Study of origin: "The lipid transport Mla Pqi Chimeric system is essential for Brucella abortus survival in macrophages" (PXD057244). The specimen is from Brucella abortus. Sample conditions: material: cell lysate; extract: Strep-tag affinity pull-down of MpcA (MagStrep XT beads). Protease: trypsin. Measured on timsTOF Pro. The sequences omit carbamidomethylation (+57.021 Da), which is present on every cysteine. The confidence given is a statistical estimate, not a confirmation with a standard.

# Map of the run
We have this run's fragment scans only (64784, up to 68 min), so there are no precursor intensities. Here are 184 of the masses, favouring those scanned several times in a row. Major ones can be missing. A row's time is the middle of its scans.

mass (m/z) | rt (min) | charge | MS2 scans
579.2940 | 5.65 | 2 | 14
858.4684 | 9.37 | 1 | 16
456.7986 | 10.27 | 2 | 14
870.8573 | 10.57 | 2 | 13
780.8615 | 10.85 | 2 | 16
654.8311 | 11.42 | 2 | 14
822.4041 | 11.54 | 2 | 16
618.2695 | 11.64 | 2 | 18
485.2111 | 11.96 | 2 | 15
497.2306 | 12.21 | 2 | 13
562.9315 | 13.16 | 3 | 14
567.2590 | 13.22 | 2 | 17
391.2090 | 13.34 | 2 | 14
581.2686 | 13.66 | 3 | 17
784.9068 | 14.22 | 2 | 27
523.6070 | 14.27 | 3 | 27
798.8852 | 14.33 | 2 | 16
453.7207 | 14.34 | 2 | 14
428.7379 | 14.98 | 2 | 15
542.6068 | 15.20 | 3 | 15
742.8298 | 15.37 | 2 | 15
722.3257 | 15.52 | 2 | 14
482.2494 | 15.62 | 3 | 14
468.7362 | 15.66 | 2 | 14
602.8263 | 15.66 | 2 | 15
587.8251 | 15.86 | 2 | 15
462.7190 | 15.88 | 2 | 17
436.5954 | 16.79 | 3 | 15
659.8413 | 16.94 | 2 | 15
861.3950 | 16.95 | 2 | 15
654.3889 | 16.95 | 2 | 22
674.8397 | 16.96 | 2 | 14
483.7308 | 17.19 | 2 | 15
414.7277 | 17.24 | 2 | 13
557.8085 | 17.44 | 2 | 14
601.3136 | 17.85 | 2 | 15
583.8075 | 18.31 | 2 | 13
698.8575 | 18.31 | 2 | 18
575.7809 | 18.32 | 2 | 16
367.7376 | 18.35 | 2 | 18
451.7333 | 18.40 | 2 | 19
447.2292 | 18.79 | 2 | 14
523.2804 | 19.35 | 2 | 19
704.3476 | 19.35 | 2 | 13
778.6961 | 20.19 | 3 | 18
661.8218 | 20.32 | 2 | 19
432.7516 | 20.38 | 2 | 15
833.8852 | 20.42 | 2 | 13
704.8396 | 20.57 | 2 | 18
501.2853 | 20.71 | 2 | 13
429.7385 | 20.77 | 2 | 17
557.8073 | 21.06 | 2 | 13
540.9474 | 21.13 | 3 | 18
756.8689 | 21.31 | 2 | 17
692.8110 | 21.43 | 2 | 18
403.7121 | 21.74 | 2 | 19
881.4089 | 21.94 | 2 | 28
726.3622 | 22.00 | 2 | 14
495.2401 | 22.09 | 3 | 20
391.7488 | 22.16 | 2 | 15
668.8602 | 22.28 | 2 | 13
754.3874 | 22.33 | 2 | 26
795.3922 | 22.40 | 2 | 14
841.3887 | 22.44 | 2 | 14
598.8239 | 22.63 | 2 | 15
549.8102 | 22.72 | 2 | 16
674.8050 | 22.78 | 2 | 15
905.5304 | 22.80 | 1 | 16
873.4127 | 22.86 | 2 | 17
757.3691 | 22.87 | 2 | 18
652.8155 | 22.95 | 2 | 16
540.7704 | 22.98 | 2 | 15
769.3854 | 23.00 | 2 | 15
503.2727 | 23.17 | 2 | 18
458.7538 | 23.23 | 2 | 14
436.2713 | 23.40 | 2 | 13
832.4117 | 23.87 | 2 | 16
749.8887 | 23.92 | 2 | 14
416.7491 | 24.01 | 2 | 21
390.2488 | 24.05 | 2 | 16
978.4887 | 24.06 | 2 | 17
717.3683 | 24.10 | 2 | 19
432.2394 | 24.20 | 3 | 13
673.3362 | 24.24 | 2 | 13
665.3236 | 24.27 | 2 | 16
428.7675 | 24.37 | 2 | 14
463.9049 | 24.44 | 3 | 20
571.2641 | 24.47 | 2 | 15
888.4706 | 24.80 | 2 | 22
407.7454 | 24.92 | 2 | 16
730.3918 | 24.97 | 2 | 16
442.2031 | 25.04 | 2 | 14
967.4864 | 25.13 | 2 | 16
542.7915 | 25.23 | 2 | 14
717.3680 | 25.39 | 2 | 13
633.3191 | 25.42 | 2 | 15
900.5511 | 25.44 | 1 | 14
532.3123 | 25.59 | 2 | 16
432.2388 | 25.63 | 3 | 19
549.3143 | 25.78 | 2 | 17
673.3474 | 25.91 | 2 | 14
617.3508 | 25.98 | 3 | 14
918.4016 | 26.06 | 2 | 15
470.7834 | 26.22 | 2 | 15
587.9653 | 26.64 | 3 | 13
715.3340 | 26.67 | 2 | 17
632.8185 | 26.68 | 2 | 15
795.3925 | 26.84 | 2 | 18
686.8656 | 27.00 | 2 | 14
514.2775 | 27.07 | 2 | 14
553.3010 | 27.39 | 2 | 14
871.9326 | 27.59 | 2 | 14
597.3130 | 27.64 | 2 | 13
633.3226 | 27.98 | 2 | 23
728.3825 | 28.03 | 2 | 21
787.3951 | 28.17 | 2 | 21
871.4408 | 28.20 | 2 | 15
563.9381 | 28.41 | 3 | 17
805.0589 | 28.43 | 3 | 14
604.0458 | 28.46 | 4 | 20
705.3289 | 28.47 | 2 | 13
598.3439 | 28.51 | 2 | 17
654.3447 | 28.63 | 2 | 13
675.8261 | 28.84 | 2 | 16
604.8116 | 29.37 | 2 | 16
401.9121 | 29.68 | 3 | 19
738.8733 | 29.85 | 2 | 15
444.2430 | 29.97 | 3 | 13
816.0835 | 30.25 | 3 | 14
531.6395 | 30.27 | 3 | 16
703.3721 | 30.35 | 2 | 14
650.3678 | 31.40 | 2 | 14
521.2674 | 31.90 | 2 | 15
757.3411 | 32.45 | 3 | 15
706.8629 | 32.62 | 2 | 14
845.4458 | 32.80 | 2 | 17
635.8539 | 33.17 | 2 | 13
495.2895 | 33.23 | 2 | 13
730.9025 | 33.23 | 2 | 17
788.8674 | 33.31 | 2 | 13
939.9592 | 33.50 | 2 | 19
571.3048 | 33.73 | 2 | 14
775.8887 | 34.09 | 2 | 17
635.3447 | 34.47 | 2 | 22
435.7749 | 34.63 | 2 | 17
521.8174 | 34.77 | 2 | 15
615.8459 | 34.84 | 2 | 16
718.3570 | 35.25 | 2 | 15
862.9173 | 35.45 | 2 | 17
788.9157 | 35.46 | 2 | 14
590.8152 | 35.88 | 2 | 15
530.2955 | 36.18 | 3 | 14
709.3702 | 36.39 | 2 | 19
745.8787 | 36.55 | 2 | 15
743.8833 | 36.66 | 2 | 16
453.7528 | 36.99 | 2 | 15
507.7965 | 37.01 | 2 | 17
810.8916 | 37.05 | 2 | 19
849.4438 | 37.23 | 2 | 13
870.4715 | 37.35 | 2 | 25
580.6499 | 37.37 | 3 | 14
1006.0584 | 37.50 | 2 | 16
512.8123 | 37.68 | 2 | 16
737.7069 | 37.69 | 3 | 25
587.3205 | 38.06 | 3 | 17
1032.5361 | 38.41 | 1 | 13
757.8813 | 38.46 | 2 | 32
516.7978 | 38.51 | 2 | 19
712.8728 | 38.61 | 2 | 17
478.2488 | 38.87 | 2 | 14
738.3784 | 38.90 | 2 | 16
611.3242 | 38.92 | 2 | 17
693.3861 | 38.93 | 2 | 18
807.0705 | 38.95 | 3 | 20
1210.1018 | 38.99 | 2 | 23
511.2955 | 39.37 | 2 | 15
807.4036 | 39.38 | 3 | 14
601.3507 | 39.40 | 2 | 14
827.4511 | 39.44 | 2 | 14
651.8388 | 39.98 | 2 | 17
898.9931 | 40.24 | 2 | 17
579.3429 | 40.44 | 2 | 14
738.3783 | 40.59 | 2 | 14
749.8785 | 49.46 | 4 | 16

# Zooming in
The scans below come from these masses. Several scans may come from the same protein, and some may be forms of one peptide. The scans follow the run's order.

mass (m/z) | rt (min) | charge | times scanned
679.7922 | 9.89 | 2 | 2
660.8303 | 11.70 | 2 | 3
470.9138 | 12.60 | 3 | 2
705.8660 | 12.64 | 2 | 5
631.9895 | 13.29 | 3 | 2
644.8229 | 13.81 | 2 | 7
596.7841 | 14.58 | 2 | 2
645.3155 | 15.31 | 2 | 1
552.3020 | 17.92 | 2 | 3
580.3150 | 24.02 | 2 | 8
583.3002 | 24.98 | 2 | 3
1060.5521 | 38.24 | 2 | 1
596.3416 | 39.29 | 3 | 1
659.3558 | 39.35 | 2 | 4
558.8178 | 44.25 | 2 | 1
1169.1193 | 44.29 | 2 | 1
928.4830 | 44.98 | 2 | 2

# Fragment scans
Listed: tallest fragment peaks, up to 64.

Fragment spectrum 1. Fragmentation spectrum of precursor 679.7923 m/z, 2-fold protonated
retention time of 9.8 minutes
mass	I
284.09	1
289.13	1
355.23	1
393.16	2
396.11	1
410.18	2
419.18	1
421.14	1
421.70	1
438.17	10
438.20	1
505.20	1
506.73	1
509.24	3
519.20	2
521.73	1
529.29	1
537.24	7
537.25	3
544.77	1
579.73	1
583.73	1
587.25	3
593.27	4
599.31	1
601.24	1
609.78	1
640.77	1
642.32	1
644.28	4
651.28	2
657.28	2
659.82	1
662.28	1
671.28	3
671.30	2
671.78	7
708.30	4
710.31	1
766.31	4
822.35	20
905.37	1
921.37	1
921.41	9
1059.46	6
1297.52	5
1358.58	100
Interpretation: ANDHVNDTGMER, 0.99
From: Proline-rich extensin (BruAb2_0441, Q578R9)
Matched peaks:
- b3-NH3, 284.09
- a4, 410.18
- b4-NH3, 421.14
- b4, 438.17
- a5, 509.24
- b10-H2O 2+, 519.20
- b5, 537.24
- b11-H2O 2+, 583.73
- y10 2+, 587.25
- y5, 593.27
- y11 2+, 644.28
- b6, 651.28
- precursor-NH3 2+, 671.28
- y6, 708.30
- b7, 766.31
- y7, 822.35
- y8, 921.41
- precursor, 1358.58

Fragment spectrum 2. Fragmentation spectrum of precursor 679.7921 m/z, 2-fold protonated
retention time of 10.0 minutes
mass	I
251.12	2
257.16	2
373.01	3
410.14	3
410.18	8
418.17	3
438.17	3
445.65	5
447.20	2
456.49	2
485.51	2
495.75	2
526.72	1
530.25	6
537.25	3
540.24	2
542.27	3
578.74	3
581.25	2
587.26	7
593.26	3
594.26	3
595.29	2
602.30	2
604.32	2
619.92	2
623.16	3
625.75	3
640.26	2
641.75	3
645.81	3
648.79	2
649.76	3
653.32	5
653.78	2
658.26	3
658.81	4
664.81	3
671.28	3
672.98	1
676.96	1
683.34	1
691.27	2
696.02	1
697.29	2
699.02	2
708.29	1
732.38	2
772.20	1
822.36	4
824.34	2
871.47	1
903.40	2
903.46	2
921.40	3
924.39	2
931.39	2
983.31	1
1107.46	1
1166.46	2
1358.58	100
Same precursor as scan 1 and at about the same time. Recurring here: scan 1's b4, b5, y6, y7, y8 and y10 2+.
Interpretation: ANDHVNDTGMER, 0.90
From: Proline-rich extensin (BruAb2_0441, Q578R9)
Matched peaks:
- y3-NH3, 418.17
- b4, 438.17
- b5, 537.25
- y10-NH3 2+, 578.74
- y10 2+, 587.26
- precursor-NH3 2+, 671.28
- y6-NH3, 691.27
- y6, 708.29
- y7, 822.36
- y8-H2O, 903.40
- y8, 921.40
- b9, 924.39
- b11-H2O, 1166.46
- precursor, 1358.58

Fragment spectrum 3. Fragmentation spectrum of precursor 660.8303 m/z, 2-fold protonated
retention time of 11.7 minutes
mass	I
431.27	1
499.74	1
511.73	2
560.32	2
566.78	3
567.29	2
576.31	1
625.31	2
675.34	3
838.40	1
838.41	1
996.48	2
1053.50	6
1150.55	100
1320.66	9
Interpretation: AVPGGTYDEAGRK, 0.99
From: Proline-rich extensin (BruAb2_0441, Q578R9)
Matched peaks:
- y4, 431.27
- y5, 560.32
- y11-H2O 2+, 566.78
- y12 2+, 625.31
- y6, 675.34
- y7, 838.40
- y9, 996.48
- y10, 1053.50
- y11, 1150.55
- precursor, 1320.66

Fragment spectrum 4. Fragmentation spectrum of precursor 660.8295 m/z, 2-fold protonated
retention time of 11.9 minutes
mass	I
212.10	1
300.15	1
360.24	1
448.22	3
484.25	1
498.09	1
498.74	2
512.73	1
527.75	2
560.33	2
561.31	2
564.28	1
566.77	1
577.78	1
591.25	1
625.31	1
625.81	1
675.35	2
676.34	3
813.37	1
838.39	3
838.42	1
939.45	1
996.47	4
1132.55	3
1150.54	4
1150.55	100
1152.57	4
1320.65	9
Same precursor as scan 3 and at about the same time. The peaks in common include that scan's y5, y6, y7, y9, y11 and y12 2+.
Interpretation: AVPGGTYDEAGRK, 0.99
From: Proline-rich extensin (BruAb2_0441, Q578R9)
Matched peaks:
- PGG internal, 212.10
- y3, 360.24
- y9 2+, 498.74
- y5, 560.33
- y11-H2O 2+, 566.77
- y12 2+, 625.31
- y12 2+ 13C, 625.81
- y6, 675.35
- y7, 838.42
- y8, 939.45
- y9, 996.47
- y11-H2O, 1132.55
- y11, 1150.55
- precursor, 1320.65

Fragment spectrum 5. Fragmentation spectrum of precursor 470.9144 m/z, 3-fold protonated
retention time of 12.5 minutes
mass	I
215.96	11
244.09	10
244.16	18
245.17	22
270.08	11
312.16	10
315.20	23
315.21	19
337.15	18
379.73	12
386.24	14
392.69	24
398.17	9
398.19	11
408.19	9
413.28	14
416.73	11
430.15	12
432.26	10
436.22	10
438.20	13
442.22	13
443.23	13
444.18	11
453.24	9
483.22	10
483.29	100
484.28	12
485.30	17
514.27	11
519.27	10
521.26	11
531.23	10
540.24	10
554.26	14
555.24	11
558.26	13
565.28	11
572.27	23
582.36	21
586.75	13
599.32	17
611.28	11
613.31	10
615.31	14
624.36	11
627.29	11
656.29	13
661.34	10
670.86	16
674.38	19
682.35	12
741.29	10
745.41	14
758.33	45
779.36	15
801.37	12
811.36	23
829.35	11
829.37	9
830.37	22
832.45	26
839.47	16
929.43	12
Interpretation: AEENKADAVPAAPK, 0.99
From: Pyruvate dehydrogenase E1 component subunit beta (pdhB, Q57D11)
Matched peaks:
- y2, 244.16
- y3, 315.21
- y4, 386.24
- b4, 444.18
- y5, 483.29
- y10 2+, 484.28
- b5-H2O, 554.26
- b5-NH3, 555.24
- b5, 572.27
- y6, 582.36
- y13-H2O 2+, 661.34
- b7-NH3, 741.29
- b7, 758.33
- a8, 801.37
- b8-H2O, 811.36
- b8, 829.37
- y9, 839.47

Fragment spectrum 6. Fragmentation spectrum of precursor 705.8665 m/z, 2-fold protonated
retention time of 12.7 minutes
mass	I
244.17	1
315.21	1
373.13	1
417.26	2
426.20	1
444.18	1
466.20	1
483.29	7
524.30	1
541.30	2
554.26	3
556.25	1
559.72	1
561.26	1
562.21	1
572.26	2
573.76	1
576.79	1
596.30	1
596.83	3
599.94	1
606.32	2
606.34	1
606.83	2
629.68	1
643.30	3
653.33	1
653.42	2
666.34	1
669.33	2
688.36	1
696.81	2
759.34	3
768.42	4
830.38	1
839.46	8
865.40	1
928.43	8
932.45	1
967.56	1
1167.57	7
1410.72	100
Same neutral mass as scan 5, in a different charge state and at about the same time. Shared peaks include scan 5's b5, y3, y5 and y9.
Interpretation: AEENKADAVPAAPK, 0.99
From: Pyruvate dehydrogenase E1 component subunit beta (pdhB, Q57D11)
Matched peaks:
- y3, 315.21
- EEN internal, 373.13
- y5, 483.29
- y11 2+, 541.30
- b5-H2O, 554.26
- b5, 572.26
- y12-H2O 2+, 596.83
- b6, 643.30
- y8, 768.42
- y9, 839.46
- b9, 928.43
- y10, 967.56
- b12, 1167.57
- precursor, 1410.72

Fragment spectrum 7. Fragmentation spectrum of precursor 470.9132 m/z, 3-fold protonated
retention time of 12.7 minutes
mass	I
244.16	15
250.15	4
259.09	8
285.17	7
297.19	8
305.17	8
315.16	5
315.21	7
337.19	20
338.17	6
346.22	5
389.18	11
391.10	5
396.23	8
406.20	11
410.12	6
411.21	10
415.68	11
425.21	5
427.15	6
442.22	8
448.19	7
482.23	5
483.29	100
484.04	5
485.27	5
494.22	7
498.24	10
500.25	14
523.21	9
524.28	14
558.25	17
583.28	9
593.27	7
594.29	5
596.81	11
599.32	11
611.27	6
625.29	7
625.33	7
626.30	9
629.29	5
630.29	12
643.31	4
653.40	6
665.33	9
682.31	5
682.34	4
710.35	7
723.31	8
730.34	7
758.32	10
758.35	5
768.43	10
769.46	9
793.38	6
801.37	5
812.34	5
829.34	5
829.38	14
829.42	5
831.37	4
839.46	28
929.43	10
The same neutral mass as scan 6, at another charge and at about the same time. Recurring here: that scan's b6, y5, y8 and y9.
Interpretation: AEENKADAVPAAPK, 0.90
From: Pyruvate dehydrogenase E1 component subunit beta (pdhB, Q57D11)
Matched peaks:
- y2, 244.16
- y3-H2O, 297.19
- b4-NH3, 427.15
- y5, 483.29
- y12-H2O 2+, 596.81
- b6-H2O, 625.29
- b6, 643.31
- y7, 653.40
- a7, 730.34
- b7, 758.32
- y8, 768.43
- a8, 801.37
- b8-NH3, 812.34
- b8, 829.38
- y9, 839.46

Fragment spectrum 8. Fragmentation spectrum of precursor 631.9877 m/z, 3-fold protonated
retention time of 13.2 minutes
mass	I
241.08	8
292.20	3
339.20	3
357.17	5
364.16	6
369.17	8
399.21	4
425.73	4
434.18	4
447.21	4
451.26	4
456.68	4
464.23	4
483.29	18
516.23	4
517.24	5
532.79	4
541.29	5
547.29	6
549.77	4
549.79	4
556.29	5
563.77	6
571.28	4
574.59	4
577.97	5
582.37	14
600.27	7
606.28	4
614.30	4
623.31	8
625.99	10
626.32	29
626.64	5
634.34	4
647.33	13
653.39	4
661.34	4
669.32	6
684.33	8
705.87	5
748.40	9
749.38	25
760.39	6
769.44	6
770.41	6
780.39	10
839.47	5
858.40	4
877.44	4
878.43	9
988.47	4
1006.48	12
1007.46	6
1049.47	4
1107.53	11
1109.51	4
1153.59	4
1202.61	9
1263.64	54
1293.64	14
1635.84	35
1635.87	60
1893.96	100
Compared with scan 5, the neutral mass is about 483.22 Da heavier. Shared peaks include scan 5's y5, y6 and y9.
Interpretation: EEPKAEENKADAVPAAPK, 0.90
From: Pyruvate dehydrogenase E1 component subunit beta (pdhB, Q57D11)
Matched peaks:
- b2-H2O, 241.08
- AVPA internal, 339.20
- ADAV internal, 357.17
- y5, 483.29
- y11-NH3 2+, 532.79
- b10 2+, 563.77
- y6, 582.37
- precursor-H2O 3+, 625.99
- precursor-NH3 3+, 626.32
- y7, 653.39
- y13-H2O 2+, 661.34
- b6, 684.33
- y14 2+, 705.87
- y9, 839.47
- b10-NH3, 1109.51
- y16, 1635.87
- precursor, 1893.96

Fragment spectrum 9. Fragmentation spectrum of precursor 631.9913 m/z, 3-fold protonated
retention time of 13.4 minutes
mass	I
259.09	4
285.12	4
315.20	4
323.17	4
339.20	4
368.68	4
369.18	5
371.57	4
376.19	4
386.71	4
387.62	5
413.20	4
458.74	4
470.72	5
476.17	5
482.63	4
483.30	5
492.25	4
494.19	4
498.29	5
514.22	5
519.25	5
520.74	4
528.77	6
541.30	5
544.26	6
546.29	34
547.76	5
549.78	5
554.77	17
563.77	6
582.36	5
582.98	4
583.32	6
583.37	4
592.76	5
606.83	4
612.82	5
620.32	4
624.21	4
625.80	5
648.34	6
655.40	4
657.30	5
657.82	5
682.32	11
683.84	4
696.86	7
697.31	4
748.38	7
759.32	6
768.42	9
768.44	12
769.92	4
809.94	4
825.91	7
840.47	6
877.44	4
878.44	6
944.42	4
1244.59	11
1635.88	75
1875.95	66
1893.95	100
Same precursor as scan 8 and at about the same time. The peaks in common include scan 8's b10 2+, y5, y6 and y16.
Interpretation: EEPKAEENKADAVPAAPK, 0.90
From: Pyruvate dehydrogenase E1 component subunit beta (pdhB, Q57D11)
Matched peaks:
- b2, 259.09
- y3, 315.20
- AVPA internal, 339.20
- y5, 483.30
- b9-H2O 2+, 519.25
- y11 2+, 541.30
- b10-H2O 2+, 554.77
- b10 2+, 563.77
- y6, 582.36
- y14-H2O 2+, 696.86
- y8, 768.42
- y15 2+, 769.92
- y16-NH3 2+, 809.94
- b16 2+, 825.91
- y16, 1635.88

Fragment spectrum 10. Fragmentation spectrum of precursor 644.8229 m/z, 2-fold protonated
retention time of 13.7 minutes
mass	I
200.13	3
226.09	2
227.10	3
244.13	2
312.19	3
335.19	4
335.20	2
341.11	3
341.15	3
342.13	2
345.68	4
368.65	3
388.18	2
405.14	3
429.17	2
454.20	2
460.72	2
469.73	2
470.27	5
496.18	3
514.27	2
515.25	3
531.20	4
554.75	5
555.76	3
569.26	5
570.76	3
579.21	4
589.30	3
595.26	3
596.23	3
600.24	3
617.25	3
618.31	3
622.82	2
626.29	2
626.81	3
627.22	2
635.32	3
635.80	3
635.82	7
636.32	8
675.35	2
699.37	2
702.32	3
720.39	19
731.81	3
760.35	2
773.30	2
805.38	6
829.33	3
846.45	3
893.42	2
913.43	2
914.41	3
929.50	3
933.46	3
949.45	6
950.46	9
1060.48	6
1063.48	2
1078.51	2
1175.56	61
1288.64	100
Interpretation: LPENDSGAAVSTK, 0.90
From: Proline-rich extensin (BruAb2_0441, Q578R9)
Matched peaks:
- a3, 312.19
- y3, 335.19
- PEN internal, 341.15
- b5, 569.26
- precursor-H2O 2+, 635.82
- precursor-NH3 2+, 636.32
- y8, 720.39
- y10, 949.45
- y11-H2O, 1060.48
- y11, 1078.51
- y12, 1175.56
- precursor, 1288.64

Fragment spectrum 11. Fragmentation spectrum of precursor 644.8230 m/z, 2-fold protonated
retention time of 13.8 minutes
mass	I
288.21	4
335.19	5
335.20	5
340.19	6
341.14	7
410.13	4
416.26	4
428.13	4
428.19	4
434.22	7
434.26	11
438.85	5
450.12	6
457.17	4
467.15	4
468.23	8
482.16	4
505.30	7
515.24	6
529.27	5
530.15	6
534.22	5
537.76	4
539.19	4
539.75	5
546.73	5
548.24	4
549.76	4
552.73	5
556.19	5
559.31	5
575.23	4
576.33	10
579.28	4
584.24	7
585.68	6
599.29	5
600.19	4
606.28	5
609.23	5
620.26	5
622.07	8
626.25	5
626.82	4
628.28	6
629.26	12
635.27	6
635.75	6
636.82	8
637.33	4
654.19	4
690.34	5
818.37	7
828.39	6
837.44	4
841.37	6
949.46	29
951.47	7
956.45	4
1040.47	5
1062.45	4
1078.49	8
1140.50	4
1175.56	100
Same precursor as scan 10 and at about the same time. Recurring here: that scan's y3, y10, y11 and y12.
Interpretation: LPENDSGAAVSTK, 0.99
From: Proline-rich extensin (BruAb2_0441, Q578R9)
Matched peaks:
- y3, 335.19
- b3, 340.19
- PEN internal, 341.14
- y4, 434.26
- y5, 505.30
- y11 2+, 539.75
- y6-NH3, 559.31
- y6, 576.33
- y12-H2O 2+, 579.28
- y10, 949.46
- y11, 1078.49
- y12, 1175.56

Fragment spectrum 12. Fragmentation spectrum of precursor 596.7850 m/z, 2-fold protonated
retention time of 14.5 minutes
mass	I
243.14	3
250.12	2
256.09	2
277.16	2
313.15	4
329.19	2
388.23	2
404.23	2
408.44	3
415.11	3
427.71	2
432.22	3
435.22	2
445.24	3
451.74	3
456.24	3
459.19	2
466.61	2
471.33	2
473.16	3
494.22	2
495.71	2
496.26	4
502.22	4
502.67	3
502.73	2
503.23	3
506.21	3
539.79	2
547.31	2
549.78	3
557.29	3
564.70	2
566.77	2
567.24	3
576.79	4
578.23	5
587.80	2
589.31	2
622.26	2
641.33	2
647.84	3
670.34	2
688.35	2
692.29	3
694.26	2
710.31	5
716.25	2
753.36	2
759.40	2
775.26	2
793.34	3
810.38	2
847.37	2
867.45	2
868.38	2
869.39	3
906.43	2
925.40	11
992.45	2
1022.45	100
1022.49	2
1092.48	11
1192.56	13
Relative to scan 3, the neutral mass is about 128.09 Da lighter. Moved by the same mass: that scan's y5 to 432.22 (y4 here), y7 to 710.31 (y6 here), y9 to 868.38 (y8 here), y10 to 925.40 (y9 here), y11 to 1022.45 (y10 here).
Interpretation: AVPGGTYDEAGR, 0.90
From: Proline-rich extensin (BruAb2_0441, Q578R9)
Matched peaks:
- PGGT internal, 313.15
- y4, 432.22
- y10-H2O 2+, 502.73
- y6-H2O, 692.29
- y6, 710.31
- y7-H2O, 793.34
- y8, 868.38
- y9, 925.40
- y10, 1022.45
- precursor, 1192.56

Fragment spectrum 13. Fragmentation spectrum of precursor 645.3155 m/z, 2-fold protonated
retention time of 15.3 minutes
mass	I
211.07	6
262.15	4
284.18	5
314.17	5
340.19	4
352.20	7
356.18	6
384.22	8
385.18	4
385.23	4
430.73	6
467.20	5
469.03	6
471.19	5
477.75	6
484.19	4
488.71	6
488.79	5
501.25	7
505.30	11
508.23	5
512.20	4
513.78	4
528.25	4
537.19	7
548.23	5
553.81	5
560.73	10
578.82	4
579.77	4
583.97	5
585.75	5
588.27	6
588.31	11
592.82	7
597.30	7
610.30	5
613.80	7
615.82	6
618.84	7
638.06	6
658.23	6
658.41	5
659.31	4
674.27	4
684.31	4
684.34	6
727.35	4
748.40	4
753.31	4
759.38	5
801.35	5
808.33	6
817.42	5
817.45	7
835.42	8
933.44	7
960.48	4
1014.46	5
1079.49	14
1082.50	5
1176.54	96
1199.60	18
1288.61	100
Relative to scan 11, the neutral mass is about 0.99 Da heavier. Recurring here: that scan's b3 and y5. Moved by the same mass: scan 11's y11 to 1079.49, y12 to 1176.54.
Interpretation: LPEN(deam)DSGAAVSTK, 0.65
From: Proline-rich extensin (BruAb2_0441, Q578R9), if the peptide is right
Matched peaks:
- b3, 340.19
- y5, 505.30
- y12-H2O 2+, 579.77
- y9-H2O, 817.42
- y9, 835.42
- y11, 1079.49
- y12, 1176.54

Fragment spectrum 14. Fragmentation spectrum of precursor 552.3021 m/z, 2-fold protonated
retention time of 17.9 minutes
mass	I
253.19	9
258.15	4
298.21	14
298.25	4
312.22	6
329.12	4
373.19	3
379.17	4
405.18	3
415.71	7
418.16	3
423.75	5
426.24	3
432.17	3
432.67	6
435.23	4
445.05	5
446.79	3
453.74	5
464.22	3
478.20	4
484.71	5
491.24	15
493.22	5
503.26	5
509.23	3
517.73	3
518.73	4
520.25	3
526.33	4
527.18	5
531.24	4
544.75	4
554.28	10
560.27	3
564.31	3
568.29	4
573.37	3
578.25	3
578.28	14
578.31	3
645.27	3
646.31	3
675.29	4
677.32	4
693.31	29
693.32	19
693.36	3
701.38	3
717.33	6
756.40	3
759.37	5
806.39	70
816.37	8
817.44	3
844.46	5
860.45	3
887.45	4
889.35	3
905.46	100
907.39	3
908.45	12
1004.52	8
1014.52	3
Interpretation: VVVIDSGSAEK, 0.99
From: Proline-rich extensin (BruAb2_0441, Q578R9)
Matched peaks:
- b3, 298.21
- y5, 491.24
- b5, 526.33
- y6-H2O, 560.27
- y6, 578.28
- y7-H2O, 675.29
- y7, 693.31
- y8, 806.39
- y9-H2O, 887.45
- y9, 905.46
- y10, 1004.52

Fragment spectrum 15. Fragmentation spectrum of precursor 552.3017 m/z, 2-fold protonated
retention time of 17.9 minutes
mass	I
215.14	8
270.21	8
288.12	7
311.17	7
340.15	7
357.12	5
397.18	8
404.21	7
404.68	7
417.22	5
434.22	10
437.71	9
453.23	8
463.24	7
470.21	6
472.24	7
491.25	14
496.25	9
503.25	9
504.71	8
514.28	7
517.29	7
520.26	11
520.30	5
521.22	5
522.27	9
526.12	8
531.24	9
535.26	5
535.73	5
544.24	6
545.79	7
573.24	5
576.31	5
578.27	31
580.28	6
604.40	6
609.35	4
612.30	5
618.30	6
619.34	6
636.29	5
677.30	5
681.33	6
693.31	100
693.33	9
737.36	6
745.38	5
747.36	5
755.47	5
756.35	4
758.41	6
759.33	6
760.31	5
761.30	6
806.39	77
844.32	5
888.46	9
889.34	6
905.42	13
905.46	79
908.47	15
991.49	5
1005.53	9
The same precursor as scan 14 and at about the same time. Recurring here: scan 14's y5, y6, y7, y8 and y9.
Interpretation: VVVIDSGSAEK, 0.99
From: Proline-rich extensin (BruAb2_0441, Q578R9)
Matched peaks:
- a3, 270.21
- y4, 434.22
- y9 2+, 453.23
- y5, 491.25
- y6, 578.27
- y7, 693.31
- y8, 806.39
- y9, 905.46

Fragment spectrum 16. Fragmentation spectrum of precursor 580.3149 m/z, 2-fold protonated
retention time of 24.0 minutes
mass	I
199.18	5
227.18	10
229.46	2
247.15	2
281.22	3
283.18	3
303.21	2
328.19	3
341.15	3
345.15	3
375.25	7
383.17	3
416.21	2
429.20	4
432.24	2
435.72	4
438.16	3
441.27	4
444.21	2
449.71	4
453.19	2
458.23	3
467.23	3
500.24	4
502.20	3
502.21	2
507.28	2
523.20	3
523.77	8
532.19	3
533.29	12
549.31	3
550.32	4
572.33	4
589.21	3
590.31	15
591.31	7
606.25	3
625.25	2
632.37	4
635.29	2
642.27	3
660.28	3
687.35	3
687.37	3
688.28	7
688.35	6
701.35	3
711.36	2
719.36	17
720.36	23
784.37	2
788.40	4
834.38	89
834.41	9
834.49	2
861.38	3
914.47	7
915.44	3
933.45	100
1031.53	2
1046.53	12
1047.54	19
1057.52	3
Interpretation: LLVDEGTEGVK, 0.99
From: Pyruvate dehydrogenase E1 component subunit beta (pdhB, Q57D11)
Matched peaks:
- a2, 199.18
- b2, 227.18
- y3, 303.21
- LVD internal, 328.19
- y4, 432.24
- b4, 441.27
- y9-H2O 2+, 458.23
- y9 2+, 467.23
- y10 2+, 523.77
- y5, 533.29
- y6, 590.31
- y7-H2O, 701.35
- y7, 719.36
- y8, 834.38
- y9-H2O, 915.44
- y9, 933.45
- y10, 1046.53

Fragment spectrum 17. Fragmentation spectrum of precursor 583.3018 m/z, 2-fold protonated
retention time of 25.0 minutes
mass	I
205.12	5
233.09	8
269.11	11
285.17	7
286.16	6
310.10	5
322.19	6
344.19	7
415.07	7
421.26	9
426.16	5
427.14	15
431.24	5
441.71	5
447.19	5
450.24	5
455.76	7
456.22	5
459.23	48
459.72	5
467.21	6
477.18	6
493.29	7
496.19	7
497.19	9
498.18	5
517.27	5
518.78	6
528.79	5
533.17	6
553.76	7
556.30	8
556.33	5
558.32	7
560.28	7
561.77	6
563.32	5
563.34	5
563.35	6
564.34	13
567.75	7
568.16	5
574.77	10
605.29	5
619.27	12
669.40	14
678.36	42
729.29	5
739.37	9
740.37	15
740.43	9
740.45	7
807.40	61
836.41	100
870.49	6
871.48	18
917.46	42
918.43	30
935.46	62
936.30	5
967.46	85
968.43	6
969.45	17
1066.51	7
Interpretation: VVMPYTAADAK, 0.90
From: Pyruvate dehydrogenase E1 component subunit beta (pdhB, Q57D11)
Matched peaks:
- PYTAAD internal, 619.27
- y7, 739.37
- y8, 836.41
- y9, 967.46
- y10, 1066.51
Looks chimeric with: TMQEDAAVFR (2+), giving b2 233.09, y3 421.26, y6 678.36, y7 807.40, y8 935.46

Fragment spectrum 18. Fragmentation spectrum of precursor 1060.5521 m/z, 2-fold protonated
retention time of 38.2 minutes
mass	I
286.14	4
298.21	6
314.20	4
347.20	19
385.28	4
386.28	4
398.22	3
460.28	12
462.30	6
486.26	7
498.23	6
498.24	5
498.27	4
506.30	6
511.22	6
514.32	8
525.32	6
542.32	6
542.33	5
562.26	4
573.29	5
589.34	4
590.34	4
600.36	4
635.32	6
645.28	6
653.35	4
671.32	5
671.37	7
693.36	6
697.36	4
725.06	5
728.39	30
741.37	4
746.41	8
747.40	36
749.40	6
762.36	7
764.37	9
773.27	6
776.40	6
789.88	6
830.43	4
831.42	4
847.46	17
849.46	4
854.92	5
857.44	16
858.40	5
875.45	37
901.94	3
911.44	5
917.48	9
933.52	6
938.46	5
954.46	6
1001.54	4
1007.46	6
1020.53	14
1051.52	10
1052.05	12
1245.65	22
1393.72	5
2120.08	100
Interpretation: LVTVEEGFPQSSVGTEIATR, 0.99
From: Pyruvate dehydrogenase E1 component subunit beta (pdhB, Q57D11)
Matched peaks:
- b3, 314.20
- y3, 347.20
- y4, 460.28
- a5, 514.32
- b5, 542.32
- y5, 589.34
- b6-H2O, 653.35
- b6, 671.37
- b7, 728.39
- y7, 747.40
- y15 2+, 789.88
- a8, 847.46
- b8-H2O, 857.44
- b8, 875.45
- y9, 933.52
- y18 2+, 954.46
- y10, 1020.53
- precursor-H2O 2+, 1051.52
- precursor-NH3 2+, 1052.05
- y12, 1245.65
- precursor, 2120.08

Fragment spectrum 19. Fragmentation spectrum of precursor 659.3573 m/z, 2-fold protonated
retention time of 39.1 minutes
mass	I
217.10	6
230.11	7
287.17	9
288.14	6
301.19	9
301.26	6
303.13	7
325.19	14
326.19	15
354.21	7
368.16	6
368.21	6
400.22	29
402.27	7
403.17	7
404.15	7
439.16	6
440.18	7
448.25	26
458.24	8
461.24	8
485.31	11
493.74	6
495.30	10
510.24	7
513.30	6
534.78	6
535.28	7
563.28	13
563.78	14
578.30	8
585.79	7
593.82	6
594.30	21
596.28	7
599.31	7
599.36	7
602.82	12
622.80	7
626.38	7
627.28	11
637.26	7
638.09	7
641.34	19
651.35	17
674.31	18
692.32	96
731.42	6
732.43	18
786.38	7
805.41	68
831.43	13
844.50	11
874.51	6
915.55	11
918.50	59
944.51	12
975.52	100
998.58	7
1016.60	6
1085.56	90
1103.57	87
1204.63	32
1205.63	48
Interpretation: ITQGLLDEFGPK, 0.95
From: Pyruvate dehydrogenase E1 component subunit beta (pdhB, Q57D11)
Matched peaks:
- TQ internal, 230.11
- y3, 301.19
- b3-H2O, 325.19
- b4, 400.22
- y4, 448.25
- a5, 485.31
- b5-H2O, 495.30
- b5, 513.30
- y11-H2O 2+, 593.82
- y11-NH3 2+, 594.30
- y11 2+, 602.82
- b6, 626.38
- y6-H2O, 674.31
- y6, 692.32
- y7, 805.41
- y8, 918.50
- y9, 975.52
- y10-H2O, 1085.56
- y10, 1103.57
- y11, 1204.63
Looks chimeric with: TNSTAIAALAVMR (2+), giving b3 303.13, y7 731.42, y8 844.50, y9 915.55, y10 1016.60

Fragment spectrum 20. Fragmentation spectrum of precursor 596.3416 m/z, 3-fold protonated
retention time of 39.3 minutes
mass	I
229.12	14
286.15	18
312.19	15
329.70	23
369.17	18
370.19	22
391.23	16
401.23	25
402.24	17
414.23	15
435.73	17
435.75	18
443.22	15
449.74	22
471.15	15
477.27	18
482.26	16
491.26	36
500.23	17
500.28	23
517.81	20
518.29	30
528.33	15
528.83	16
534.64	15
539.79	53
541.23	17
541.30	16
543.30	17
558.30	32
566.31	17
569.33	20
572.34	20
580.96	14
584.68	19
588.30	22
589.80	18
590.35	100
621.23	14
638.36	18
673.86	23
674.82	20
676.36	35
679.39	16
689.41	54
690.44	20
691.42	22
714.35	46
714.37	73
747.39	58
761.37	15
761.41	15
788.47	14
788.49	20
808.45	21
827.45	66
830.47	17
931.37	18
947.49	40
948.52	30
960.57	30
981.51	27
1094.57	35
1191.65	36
Interpretation: TIRPMDIATVVESVKK, 0.90
From: Pyruvate dehydrogenase E1 component subunit beta (pdhB, Q57D11)
Matched peaks:
- b7 2+, 414.23
- b8 2+, 449.74
- b9-H2O 2+, 491.26
- RPMD internal, 500.23
- y10-H2O 2+, 528.33
- y10-H2O 2+ 13C, 528.83
- y5-H2O, 572.34
- y5, 590.35
- y6, 689.41
- b6, 714.37
- y7, 788.49
- b7, 827.45
- y9, 960.57
- b9-H2O, 981.51

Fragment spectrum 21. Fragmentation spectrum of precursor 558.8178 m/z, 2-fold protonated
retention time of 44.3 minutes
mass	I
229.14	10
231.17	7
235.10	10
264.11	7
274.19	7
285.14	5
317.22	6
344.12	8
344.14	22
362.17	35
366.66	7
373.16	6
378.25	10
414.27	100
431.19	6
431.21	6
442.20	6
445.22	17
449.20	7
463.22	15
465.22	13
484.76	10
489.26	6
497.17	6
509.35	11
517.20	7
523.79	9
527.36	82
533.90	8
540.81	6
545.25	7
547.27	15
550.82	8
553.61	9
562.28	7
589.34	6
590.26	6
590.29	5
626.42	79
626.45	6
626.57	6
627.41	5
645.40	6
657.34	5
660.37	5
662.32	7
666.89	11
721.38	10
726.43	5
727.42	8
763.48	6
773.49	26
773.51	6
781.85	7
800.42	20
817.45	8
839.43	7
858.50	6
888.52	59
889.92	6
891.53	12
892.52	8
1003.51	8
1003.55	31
Interpretation: LDDFVLPIGK, 0.99
From: Pyruvate dehydrogenase E1 component subunit beta (pdhB, Q57D11)
Matched peaks:
- y3, 317.22
- b3, 344.14
- DFV internal, 362.17
- y4, 414.27
- y5, 527.36
- a5, 562.28
- b5, 590.29
- y6, 626.42
- y7, 773.49
- b7, 800.42
- y8, 888.52
- y9, 1003.55

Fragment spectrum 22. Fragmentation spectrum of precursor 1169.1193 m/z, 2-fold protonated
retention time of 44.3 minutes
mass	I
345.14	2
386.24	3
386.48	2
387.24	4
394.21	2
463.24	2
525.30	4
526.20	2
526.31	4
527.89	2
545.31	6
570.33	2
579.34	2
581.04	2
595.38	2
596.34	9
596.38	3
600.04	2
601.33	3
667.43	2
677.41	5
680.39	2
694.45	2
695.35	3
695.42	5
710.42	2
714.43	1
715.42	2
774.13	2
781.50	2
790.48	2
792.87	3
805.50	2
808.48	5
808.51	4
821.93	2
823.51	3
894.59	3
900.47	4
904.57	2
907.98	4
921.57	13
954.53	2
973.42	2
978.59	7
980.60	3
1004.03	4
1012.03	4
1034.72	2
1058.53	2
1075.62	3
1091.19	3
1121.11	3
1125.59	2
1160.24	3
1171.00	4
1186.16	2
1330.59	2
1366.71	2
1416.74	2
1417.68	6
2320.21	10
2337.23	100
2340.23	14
Interpretation: VNTPIAVLLGDGESAADIGSAPAAK, 0.99
From: Pyruvate dehydrogenase E1 component subunit beta (pdhB, Q57D11)
Matched peaks:
- y4, 386.24
- b4-H2O, 394.21
- b5, 525.30
- y6-H2O, 526.31
- b6, 596.34
- y7, 601.33
- b7-H2O, 677.41
- b7, 695.42
- y8, 714.43
- b8-H2O, 790.48
- b8, 808.48
- y18 2+, 821.93
- y10, 900.47
- b9, 921.57
- b10, 978.59
- y22 2+, 1012.03
- y12, 1058.53
- b11-H2O, 1075.62
- b14, 1366.71
- precursor, 2337.23

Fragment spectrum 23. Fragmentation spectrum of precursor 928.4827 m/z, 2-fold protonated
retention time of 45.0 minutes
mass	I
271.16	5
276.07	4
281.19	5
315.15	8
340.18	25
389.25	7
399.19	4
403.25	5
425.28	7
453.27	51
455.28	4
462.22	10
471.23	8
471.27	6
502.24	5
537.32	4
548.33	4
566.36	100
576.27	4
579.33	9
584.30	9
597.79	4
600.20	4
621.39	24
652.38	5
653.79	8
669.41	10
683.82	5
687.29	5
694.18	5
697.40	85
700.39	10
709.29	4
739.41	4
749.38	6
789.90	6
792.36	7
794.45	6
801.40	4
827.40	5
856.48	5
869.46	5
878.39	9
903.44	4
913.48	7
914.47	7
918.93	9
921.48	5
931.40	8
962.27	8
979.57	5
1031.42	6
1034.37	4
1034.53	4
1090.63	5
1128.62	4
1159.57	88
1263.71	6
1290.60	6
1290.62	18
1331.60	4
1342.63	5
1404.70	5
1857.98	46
Interpretation: PIEILMPALSPTMEEGK, 0.99
From: Pyruvate dehydrogenase E1 component subunit beta (pdhB, Q57D11)
Matched peaks:
- b3, 340.18
- a4, 425.28
- b4, 453.27
- y4, 462.22
- b5, 566.36
- b6, 697.40
- b7, 794.45
- y8, 878.39
- y11, 1159.57
- b12, 1263.71
- y12, 1290.60

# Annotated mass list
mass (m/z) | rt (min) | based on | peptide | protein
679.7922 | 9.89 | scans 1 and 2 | ANDHVNDTGMER | Proline-rich extensin (Q578R9)
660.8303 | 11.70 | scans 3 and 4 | AVPGGTYDEAGRK | Proline-rich extensin (Q578R9)
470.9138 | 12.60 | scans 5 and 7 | AEENKADAVPAAPK | pdhB
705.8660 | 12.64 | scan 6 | AEENKADAVPAAPK | pdhB
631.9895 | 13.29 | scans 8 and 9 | EEPKAEENKADAVPAAPK | pdhB
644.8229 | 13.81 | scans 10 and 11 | LPENDSGAAVSTK | Proline-rich extensin (Q578R9)
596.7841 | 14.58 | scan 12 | AVPGGTYDEAGR | Proline-rich extensin (Q578R9)
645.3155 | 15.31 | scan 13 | LPEN(deam)DSGAAVSTK (uncertain) | Proline-rich extensin (Q578R9), if the peptide is right
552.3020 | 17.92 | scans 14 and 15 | VVVIDSGSAEK | Proline-rich extensin (Q578R9)
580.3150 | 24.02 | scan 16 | LLVDEGTEGVK | pdhB
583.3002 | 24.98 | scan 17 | VVMPYTAADAK | pdhB
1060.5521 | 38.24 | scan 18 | LVTVEEGFPQSSVGTEIATR | pdhB
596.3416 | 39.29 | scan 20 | TIRPMDIATVVESVKK | pdhB
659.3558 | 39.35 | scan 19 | ITQGLLDEFGPK | pdhB
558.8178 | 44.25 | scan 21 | LDDFVLPIGK | pdhB
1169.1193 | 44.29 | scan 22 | VNTPIAVLLGDGESAADIGSAPAAK | pdhB
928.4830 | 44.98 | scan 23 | PIEILMPALSPTMEEGK | pdhB

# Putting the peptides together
- Scans 1, 2, 3, 4, 10, 11, 12, 14 and 15: 5 peptides of Proline-rich extensin (BruAb2_0441, Q578R9). These scans cover residues 41-51, 105-116, 216-228 and 248-260 of its 319 residues. Scan 13 may belong here too.
- Scans 5, 6, 7, 8, 9, 16, 17, 18, 19, 20, 21, 22 and 23: 10 peptides of Pyruvate dehydrogenase E1 component subunit beta (pdhB, Q57D11). These scans cover residues 2-18, 59-94, 100-117, 174-185, 279-289, 320-329, 372-387 and 391-410 of its 461 residues.